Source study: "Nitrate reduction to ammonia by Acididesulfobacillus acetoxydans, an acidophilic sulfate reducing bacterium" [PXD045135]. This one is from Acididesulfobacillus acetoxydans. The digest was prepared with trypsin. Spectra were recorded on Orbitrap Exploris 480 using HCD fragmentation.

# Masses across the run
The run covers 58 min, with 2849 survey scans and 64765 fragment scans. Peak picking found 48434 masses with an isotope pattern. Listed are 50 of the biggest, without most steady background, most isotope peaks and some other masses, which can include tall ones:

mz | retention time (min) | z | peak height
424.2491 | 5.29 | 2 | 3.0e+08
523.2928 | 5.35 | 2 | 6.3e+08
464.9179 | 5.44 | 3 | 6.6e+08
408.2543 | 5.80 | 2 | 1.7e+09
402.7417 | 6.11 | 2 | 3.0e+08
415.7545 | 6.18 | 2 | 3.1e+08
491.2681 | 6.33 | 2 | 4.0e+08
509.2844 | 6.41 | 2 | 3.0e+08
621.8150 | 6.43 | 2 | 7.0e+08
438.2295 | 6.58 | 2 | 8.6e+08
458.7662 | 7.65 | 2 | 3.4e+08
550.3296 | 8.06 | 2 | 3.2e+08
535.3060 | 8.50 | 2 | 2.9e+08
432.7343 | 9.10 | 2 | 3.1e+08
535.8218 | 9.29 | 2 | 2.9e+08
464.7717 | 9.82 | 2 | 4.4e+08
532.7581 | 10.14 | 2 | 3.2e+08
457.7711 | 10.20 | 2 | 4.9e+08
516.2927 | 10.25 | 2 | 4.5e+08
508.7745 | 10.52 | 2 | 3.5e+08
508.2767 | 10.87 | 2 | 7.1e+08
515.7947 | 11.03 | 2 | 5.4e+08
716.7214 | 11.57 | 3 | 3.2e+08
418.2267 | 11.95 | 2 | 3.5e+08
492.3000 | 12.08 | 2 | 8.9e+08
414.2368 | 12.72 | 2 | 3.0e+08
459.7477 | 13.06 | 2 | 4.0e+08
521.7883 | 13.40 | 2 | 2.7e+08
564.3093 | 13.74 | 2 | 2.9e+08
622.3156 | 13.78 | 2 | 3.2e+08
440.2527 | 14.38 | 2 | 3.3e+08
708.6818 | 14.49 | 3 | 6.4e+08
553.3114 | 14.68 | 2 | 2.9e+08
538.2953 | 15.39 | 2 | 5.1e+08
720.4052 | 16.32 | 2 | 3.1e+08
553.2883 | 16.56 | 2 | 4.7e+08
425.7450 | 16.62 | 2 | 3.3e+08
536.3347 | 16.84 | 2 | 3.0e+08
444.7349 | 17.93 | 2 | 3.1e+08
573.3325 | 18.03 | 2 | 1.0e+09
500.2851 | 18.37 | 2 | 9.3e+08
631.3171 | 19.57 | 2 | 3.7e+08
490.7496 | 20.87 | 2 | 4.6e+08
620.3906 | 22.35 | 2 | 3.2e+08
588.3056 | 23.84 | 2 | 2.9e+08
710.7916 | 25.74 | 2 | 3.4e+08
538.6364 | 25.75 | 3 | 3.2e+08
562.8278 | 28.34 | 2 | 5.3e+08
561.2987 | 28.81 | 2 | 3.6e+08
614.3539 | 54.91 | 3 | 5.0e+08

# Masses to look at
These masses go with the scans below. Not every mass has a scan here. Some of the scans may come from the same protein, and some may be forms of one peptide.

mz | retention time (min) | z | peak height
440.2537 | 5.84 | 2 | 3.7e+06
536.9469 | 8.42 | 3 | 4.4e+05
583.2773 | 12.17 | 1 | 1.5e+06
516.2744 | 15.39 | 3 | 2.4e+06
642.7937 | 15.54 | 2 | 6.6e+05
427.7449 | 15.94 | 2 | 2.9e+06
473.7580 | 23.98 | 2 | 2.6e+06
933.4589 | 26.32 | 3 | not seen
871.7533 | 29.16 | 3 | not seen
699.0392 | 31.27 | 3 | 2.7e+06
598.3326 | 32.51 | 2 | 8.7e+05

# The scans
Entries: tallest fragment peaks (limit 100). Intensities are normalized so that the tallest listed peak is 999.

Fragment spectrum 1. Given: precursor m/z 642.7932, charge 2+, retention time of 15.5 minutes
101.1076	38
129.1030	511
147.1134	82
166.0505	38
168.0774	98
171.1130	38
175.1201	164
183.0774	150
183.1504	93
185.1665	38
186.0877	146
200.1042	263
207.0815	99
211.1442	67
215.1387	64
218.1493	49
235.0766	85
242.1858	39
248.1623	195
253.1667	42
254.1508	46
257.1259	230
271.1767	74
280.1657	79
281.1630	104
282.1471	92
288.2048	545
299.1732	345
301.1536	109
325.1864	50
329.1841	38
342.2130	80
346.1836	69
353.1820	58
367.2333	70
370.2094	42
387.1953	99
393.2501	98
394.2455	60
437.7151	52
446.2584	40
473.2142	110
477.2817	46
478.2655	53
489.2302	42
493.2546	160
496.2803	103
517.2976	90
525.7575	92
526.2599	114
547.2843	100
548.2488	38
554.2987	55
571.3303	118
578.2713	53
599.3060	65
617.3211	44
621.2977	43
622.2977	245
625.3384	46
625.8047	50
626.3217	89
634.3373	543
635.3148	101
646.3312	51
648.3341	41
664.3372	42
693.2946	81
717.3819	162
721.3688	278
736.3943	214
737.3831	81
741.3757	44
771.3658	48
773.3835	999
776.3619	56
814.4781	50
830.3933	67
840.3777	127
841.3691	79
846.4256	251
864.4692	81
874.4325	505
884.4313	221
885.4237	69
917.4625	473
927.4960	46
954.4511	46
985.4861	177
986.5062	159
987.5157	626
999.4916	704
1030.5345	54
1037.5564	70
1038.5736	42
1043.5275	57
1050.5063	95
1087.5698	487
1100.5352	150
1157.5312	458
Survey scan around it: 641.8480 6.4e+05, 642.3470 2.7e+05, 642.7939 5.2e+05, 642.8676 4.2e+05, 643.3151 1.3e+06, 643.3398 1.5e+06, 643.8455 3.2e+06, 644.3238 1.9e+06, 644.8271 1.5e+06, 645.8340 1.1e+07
Call: M[+15.9949]SPLFDQM[+15.9949]QR
Match probability: 90%
Also possible: none close
Source protein: Cysteine desulfurase IscS (iscS, A0A8S0WNZ6)
Peaks accounted for: 175.1201 = y1 | 578.2713 = y4 | 693.2946 = y5 | 840.3777 = y6 | 1050.5063 = y8 | 525.7575 = y8 2+ | 235.0766 = b2 | 986.5062 = y8-CH4SO | 771.3658 = b7-CH4SO | 207.0815 = a2 | 526.2599 = y8 2+ isotope
Likely co-fragmented peptide: KGDTYVEFGGGR [z=2] - 301.1536 = b3 | 346.1836 = y4 | 493.2546 = y5 | 622.2977 = y6 | 664.3372 = b6 | 721.3688 = y7 | 884.4313 = y8 | 1157.5312 = y11

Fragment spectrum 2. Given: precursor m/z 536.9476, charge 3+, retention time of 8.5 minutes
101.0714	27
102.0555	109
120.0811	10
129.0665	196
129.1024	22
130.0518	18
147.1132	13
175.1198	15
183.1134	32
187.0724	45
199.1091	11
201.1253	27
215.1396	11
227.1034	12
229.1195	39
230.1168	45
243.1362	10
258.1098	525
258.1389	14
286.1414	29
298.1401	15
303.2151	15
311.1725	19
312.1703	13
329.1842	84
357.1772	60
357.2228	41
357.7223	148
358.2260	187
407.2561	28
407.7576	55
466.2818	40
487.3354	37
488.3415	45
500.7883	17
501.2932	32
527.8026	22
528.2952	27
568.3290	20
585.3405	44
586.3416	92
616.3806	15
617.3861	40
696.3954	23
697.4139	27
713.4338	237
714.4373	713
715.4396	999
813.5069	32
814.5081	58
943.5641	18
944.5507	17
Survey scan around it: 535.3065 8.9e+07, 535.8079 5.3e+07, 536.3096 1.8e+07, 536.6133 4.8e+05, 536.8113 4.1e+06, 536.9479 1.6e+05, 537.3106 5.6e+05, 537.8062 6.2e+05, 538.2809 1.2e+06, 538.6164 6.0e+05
Call: not identified

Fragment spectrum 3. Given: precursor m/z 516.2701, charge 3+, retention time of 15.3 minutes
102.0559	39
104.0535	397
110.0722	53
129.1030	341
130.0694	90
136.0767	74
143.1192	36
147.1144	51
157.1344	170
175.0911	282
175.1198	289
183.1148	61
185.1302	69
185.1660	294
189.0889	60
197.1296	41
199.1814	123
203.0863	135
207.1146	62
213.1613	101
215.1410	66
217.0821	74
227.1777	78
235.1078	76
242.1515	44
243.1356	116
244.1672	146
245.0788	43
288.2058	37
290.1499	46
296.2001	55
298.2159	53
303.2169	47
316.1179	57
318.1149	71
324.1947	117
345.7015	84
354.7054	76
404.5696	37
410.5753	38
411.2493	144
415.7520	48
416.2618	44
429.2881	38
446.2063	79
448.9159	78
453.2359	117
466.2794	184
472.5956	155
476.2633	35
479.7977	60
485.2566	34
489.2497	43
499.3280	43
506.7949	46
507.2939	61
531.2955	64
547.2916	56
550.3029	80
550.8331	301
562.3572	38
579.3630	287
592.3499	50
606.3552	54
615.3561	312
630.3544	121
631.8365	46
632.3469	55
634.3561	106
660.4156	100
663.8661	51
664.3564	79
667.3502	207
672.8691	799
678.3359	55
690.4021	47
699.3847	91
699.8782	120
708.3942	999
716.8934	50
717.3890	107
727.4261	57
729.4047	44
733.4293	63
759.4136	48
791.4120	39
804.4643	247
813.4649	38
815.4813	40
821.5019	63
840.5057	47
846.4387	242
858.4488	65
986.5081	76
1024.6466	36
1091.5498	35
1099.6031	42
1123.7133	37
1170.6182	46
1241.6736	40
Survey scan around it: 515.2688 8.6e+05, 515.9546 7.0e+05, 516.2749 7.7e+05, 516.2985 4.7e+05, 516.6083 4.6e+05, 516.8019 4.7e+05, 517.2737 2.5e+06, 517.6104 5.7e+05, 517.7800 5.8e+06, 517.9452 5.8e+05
Call: MADEAAKLTGLRDR
Match probability: 90%
Also possible: none close
Source protein: Cysteine desulfurase IscS (iscS, A0A8S0WNZ6)
Peaks accounted for: 175.1198 = y1 | 290.1499 = y2 | 415.7520 = y7 2+ | 479.7977 = y8 2+ | 550.8331 = y10 2+ | 615.3561 = y11 2+ | 410.5753 = y11 3+ | 672.8691 = y12 2+ | 448.9159 = y12 3+ | 708.3942 = y13 2+ | 472.5956 = y13 3+ | 203.0863 = b2 | 318.1149 = b3 | 699.3847 = y6-H2O | 813.4649 = y7-NH3 | 506.7949 = y9-NH3 2+ | 606.3552 = y11-H2O 2+ | 663.8661 = y12-H2O 2+ | 664.3564 = y12-NH3 2+ | 699.8782 = y13-NH3 2+ | 678.3359 = b13-NH3 2+ | 175.0911 = a2 | 197.1296 = internal-LT-H2O | 215.1410 = internal-LT | 217.0821 = internal-DE-CO | 245.0788 = internal-DE | 316.1179 = internal-ADE | 102.0559 = imm E | 104.0535 = imm M
Likely co-fragmented peptide: IVAYIQEHYGKPK [z=3] - 147.1144 = y1 | 213.1613 = b2 | 244.1672 = y2 | 429.2881 = y4 | 592.3499 = y5 | 729.4047 = y6 | 858.4488 = y7 | 986.5081 = y8 | 1099.6031 = y9

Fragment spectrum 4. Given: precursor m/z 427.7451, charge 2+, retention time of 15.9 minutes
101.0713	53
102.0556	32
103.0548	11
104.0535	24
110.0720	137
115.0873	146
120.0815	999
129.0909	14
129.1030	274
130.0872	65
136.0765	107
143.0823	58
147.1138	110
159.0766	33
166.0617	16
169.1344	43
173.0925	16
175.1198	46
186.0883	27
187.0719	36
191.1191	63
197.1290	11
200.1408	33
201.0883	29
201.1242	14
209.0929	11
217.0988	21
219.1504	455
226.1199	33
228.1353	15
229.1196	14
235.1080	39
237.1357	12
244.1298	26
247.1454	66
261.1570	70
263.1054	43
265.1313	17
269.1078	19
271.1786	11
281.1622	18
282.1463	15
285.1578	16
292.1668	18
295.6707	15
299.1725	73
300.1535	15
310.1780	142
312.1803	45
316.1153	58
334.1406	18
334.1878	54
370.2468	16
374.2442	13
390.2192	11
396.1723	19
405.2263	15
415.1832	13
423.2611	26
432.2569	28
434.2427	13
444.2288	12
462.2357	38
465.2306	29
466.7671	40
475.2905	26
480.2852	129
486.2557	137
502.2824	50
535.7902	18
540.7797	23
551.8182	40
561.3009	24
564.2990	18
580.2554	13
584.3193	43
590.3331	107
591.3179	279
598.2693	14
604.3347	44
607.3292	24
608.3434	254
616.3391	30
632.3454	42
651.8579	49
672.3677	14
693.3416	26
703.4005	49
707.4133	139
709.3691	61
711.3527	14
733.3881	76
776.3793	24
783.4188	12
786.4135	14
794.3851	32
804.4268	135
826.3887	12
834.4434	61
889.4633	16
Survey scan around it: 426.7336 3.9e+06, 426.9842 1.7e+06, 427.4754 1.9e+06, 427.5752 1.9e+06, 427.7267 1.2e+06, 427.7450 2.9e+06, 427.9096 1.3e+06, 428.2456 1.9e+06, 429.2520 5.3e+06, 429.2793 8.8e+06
Call: FVQGLYK
Match probability: 99%
Also possible: none close
Source protein: NLPA lipoprotein (DEACI_1400, A0A8S0XW15)
Peaks accounted for: 147.1138 = y1 | 310.1780 = y2 | 423.2611 = y3 | 480.2852 = y4 | 608.3434 = y5 | 707.4133 = y6 | 247.1454 = b2 | 129.1030 = y1-H2O | 130.0872 = y1-NH3 | 292.1668 = y2-H2O | 591.3179 = y5-NH3 | 219.1504 = a2 | 186.0883 = internal-QG | 200.1408 = internal-VQ-CO | 228.1353 = internal-VQ | 285.1578 = internal-VQG | 299.1725 = internal-QGL | 462.2357 = internal-QGLY | 101.0713 = imm Q | 120.0815 = imm F | 136.0765 = imm Y
Likely co-fragmented peptide: AAFDAEVAKATAEKER [z=4] - 143.0823 = b2 | 175.1198 = y1 | 432.2569 = y3 | 561.3009 = y4 | 733.3881 = y6 | 804.4268 = y7

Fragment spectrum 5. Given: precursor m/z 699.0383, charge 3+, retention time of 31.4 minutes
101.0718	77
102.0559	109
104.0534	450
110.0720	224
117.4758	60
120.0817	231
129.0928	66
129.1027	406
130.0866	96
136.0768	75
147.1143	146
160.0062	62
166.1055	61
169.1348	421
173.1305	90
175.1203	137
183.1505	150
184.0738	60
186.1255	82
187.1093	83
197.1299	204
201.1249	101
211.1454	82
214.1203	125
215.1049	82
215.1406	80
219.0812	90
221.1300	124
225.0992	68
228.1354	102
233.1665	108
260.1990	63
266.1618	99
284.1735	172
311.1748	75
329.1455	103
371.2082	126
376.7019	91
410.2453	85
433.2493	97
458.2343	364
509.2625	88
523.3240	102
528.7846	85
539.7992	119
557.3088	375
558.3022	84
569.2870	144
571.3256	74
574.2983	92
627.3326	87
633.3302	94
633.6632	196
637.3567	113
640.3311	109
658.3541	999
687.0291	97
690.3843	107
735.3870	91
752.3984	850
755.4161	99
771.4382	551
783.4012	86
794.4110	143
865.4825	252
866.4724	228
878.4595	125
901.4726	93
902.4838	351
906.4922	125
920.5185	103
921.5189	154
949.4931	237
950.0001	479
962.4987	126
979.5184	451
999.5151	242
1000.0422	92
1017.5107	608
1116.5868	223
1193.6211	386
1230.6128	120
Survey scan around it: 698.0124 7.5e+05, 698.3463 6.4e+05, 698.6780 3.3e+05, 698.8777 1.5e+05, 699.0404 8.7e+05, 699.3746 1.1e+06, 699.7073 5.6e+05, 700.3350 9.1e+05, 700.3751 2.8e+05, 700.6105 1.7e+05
Call: IPVNVNDLNVDMLTVSSHK
Match probability: 98%
Also possible: none close
Source protein: Cysteine desulfurase IscS (iscS, A0A8S0WNZ6)
Peaks accounted for: 147.1143 = y1 | 284.1735 = y2 | 371.2082 = y3 | 458.2343 = y4 | 557.3088 = y5 | 658.3541 = y6 | 771.4382 = y7 | 902.4838 = y8 | 1017.5107 = y9 | 509.2625 = y9 2+ | 1116.5868 = y10 | 1230.6128 = y11 | 211.1454 = b2 | 523.3240 = b5 | 752.3984 = b7 | 865.4825 = b8 | 979.5184 = b9 | 1193.6211 = b11 | 129.1027 = y1-H2O | 130.0866 = y1-NH3 | 266.1618 = y2-H2O | 999.5151 = y9-H2O | 962.4987 = b9-NH3 | 183.1505 = a2 | 169.1348 = internal-PV-CO | 173.1305 = internal-TV-CO | 186.1255 = internal-VN-CO | 187.1093 = internal-VS | 197.1299 = internal-PV | 201.1249 = internal-TV | 214.1203 = internal-VN | 215.1049 = internal-VD | 215.1406 = internal-LT | 225.0992 = internal-SH | 228.1354 = internal-LN | 311.1748 = internal-PVN | 329.1455 = internal-VND | 410.2453 = internal-PVNV | 104.0534 = imm M | 110.0720 = imm H

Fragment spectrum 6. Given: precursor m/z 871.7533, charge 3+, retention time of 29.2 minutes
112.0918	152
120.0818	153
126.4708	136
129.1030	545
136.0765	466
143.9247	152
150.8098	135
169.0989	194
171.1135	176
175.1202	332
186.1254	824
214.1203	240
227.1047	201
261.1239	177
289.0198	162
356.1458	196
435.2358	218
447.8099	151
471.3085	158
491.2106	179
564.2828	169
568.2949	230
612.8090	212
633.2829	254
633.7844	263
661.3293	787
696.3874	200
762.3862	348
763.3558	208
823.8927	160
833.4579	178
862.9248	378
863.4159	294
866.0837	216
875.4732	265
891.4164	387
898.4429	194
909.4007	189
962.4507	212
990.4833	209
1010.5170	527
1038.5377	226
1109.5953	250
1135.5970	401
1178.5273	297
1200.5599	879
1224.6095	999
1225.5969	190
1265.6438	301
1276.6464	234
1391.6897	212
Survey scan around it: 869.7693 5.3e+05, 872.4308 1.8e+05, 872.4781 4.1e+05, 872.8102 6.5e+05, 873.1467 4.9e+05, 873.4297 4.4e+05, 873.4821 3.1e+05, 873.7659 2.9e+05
Call: NVPSDRFMVETDSPYLTPEPYR
Match probability: 90%
Also possible: none close
Source protein: Tat-linked quality control protein TatD (DEACI_0506, A0A8S0WE54)
Peaks accounted for: 175.1202 = y1 | 435.2358 = y3 | 564.2828 = y4 | 661.3293 = y5 | 762.3862 = y6 | 875.4732 = y7 | 1038.5377 = y8 | 1135.5970 = y9 | 568.2949 = y9 2+ | 1200.5599 = y20 2+ | 214.1203 = b2 | 186.1254 = a2 | 866.0837 = p-NH3 3+ | 120.0818 = imm F | 136.0765 = imm Y

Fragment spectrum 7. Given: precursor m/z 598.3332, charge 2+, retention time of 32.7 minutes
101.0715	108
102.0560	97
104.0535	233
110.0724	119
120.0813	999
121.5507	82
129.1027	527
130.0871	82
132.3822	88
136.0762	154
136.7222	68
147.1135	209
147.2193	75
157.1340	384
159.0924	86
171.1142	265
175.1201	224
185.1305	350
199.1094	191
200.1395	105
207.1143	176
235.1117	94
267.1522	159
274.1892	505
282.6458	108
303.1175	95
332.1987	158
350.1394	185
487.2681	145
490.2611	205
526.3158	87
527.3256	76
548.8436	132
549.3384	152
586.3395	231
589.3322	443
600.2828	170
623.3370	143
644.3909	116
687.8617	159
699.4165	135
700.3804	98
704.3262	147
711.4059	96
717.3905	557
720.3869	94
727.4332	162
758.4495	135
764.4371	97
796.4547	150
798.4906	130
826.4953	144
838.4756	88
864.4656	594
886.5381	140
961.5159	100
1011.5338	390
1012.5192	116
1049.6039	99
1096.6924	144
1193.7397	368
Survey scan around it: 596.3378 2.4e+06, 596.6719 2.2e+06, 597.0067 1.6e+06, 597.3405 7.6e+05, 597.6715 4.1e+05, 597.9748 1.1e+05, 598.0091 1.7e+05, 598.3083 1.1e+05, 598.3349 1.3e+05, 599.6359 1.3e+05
Call: ALFFQVTDVR
Match probability: 99%
Also possible: none close
Source protein: DNA topoisomerase 1 (topA, A0A8S0X0G0)
Peaks accounted for: 175.1201 = y1 | 274.1892 = y2 | 490.2611 = y4 | 589.3322 = y5 | 717.3905 = y6 | 864.4656 = y7 | 1011.5338 = y8 | 185.1305 = b2 | 332.1987 = b3 | 700.3804 = y6-NH3 | 157.1340 = a2 | 101.0715 = imm Q | 120.0813 = imm F

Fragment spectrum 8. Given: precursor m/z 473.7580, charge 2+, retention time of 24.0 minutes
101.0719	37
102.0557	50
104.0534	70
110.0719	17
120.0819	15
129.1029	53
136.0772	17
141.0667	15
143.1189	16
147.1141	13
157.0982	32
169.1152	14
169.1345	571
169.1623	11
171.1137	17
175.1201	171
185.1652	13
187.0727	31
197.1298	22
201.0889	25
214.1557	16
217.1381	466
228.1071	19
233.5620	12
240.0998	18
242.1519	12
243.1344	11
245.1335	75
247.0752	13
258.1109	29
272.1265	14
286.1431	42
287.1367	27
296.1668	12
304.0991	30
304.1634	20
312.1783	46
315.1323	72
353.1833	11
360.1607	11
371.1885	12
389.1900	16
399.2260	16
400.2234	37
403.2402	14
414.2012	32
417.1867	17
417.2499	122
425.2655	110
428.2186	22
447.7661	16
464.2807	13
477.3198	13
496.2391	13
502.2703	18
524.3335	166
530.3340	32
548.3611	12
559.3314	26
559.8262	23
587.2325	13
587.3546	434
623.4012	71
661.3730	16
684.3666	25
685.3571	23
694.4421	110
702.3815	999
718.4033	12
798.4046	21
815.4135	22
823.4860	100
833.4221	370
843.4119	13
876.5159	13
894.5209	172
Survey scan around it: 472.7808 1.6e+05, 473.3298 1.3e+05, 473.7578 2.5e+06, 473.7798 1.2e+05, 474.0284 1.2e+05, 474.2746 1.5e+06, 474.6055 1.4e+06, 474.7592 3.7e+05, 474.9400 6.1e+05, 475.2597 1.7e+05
Call: LMDGILER
Match probability: 99%
Also possible: none close
Source protein: Cysteine desulfurase IscS (iscS, A0A8S0WNZ6)
Peaks accounted for: 175.1201 = y1 | 304.1634 = y2 | 417.2499 = y3 | 530.3340 = y4 | 587.3546 = y5 | 702.3815 = y6 | 833.4221 = y7 | 245.1335 = b2 | 360.1607 = b3 | 417.1867 = b4 | 287.1367 = y2-NH3 | 400.2234 = y3-NH3 | 684.3666 = y6-H2O | 685.3571 = y6-NH3 | 815.4135 = y7-H2O | 217.1381 = a2 | 389.1900 = a4 | 143.1189 = internal-GI-CO | 171.1137 = internal-GI | 243.1344 = internal-LE | 247.0752 = internal-MD | 304.0991 = internal-MDG | 399.2260 = internal-DGIL | 102.0557 = imm E | 104.0534 = imm M
Likely co-fragmented peptide: VGEQIAEAVVLHR [z=3] - 157.0982 = b2 | 286.1431 = b3 | 312.1783 = y2 | 414.2012 = b4 | 425.2655 = y3 | 524.3335 = y4 | 623.4012 = y5 | 694.4421 = y6 | 798.4046 = b8 | 823.4860 = y7 | 894.5209 = y8

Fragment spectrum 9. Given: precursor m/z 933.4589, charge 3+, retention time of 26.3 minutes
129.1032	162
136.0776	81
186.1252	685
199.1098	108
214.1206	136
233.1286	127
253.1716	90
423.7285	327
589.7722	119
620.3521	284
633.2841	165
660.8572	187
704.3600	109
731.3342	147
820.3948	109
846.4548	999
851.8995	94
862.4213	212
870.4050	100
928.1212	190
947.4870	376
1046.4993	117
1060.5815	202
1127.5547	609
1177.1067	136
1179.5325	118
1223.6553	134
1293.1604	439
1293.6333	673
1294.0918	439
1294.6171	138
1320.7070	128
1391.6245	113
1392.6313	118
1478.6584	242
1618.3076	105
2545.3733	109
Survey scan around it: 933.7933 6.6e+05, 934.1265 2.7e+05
Compared with scan 6, this peptide measures about 185.12 Da heavier. The peaks in common include that scan's b2. Moved by the same mass: scan 6's y3 to 620.3521 (y5 here), y5 to 846.4548 (y7 here), y6 to 947.4870 (y8 here), y7 to 1060.5815 (y9 here), y8 to 1223.6553 (y10 here).
Call: NVPSDRFMVETDSPYLTPEPYRGK
Match probability: 90%
Also possible: none close
Source protein: Tat-linked quality control protein TatD (DEACI_0506, A0A8S0WE54)
Peaks accounted for: 620.3521 = y5 | 846.4548 = y7 | 423.7285 = y7 2+ | 947.4870 = y8 | 1060.5815 = y9 | 1223.6553 = y10 | 1320.7070 = y11 | 660.8572 = y11 2+ | 704.3600 = y12 2+ | 862.4213 = y22 3+ | 214.1206 = b2 | 1046.4993 = b9 | 1391.6245 = b12 | 1478.6584 = b13 | 129.1032 = y1-H2O | 186.1252 = a2 | 199.1098 = internal-TP | 136.0776 = imm Y | 1392.6313 = b12 isotope

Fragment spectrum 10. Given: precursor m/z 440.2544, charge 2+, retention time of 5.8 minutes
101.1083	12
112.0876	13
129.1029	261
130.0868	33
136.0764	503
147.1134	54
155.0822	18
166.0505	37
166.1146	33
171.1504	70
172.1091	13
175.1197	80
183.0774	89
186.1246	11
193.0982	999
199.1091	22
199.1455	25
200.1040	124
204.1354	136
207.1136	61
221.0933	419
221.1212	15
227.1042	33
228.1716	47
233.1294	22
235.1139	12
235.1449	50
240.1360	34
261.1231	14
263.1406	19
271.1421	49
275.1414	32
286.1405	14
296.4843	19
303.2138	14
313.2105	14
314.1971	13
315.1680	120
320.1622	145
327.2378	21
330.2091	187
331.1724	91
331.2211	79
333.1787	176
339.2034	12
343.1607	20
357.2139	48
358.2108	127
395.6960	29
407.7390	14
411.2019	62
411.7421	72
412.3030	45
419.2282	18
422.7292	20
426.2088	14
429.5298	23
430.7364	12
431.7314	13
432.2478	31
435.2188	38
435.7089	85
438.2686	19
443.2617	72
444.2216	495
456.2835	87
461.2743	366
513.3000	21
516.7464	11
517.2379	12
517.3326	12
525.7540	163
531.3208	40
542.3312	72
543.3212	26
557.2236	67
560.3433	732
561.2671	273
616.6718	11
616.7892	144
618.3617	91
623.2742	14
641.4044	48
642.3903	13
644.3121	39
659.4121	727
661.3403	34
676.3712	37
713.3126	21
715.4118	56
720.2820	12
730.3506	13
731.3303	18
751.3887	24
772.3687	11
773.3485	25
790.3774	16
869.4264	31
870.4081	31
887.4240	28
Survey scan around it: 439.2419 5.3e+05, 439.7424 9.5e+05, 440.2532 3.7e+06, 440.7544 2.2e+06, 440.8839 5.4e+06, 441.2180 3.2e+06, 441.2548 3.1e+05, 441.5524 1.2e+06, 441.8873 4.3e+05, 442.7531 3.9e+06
Call: GYVVKEGK
Match probability: 99%
Also possible: none close
Source protein: DNA topoisomerase 1 (topA, A0A8S0X0G0)
Peaks accounted for: 147.1134 = y1 | 204.1354 = y2 | 333.1787 = y3 | 461.2743 = y4 | 560.3433 = y5 | 659.4121 = y6 | 330.2091 = y6 2+ | 411.7421 = y7 2+ | 221.0933 = b2 | 320.1622 = b3 | 419.2282 = b4 | 676.3712 = b6 | 129.1029 = y1-H2O | 130.0868 = y1-NH3 | 186.1246 = y2-H2O | 315.1680 = y3-H2O | 443.2617 = y4-H2O | 542.3312 = y5-H2O | 543.3212 = y5-NH3 | 641.4044 = y6-H2O | 642.3903 = y6-NH3 | 193.0982 = a2 | 171.1504 = internal-VV-CO | 199.1455 = internal-VV | 228.1716 = internal-VK | 235.1449 = internal-YV-CO | 263.1406 = internal-YV | 339.2034 = internal-VKE-H2O | 357.2139 = internal-VKE | 456.2835 = internal-VVKE | 101.1083 = imm K | 136.0764 = imm Y

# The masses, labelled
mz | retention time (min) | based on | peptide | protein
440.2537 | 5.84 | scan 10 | GYVVKEGK | topA
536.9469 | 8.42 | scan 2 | unlabelled | -
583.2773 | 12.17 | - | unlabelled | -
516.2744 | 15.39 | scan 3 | MADEAAKLTGLRDR | iscS
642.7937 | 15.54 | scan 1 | M[+15.9949]SPLFDQM[+15.9949]QR | iscS
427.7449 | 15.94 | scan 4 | FVQGLYK | NLPA lipoprotein (A0A8S0XW15)
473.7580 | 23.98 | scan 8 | LMDGILER | iscS
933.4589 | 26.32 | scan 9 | NVPSDRFMVETDSPYLTPEPYRGK | Tat-linked quality control protein TatD (A0A8S0WE54)
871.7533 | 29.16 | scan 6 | NVPSDRFMVETDSPYLTPEPYR | Tat-linked quality control protein TatD (A0A8S0WE54)
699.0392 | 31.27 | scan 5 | IPVNVNDLNVDMLTVSSHK | iscS
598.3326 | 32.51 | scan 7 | ALFFQVTDVR | topA

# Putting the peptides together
- Scans 1, 3, 5 and 8: 4 peptides of Cysteine desulfurase IscS (iscS, A0A8S0WNZ6). These scans cover residues 184-202, 257-278 and 381-390 of its 395 residues.
- Scans 6 and 9: 2 peptides of Tat-linked quality control protein TatD (DEACI_0506, A0A8S0WE54). These scans cover residues 191-214 of its 258 residues.
- Scans 7 and 10: 2 peptides of DNA topoisomerase 1 (topA, A0A8S0X0G0). These scans cover residues 233-242 and 494-501 of its 700 residues.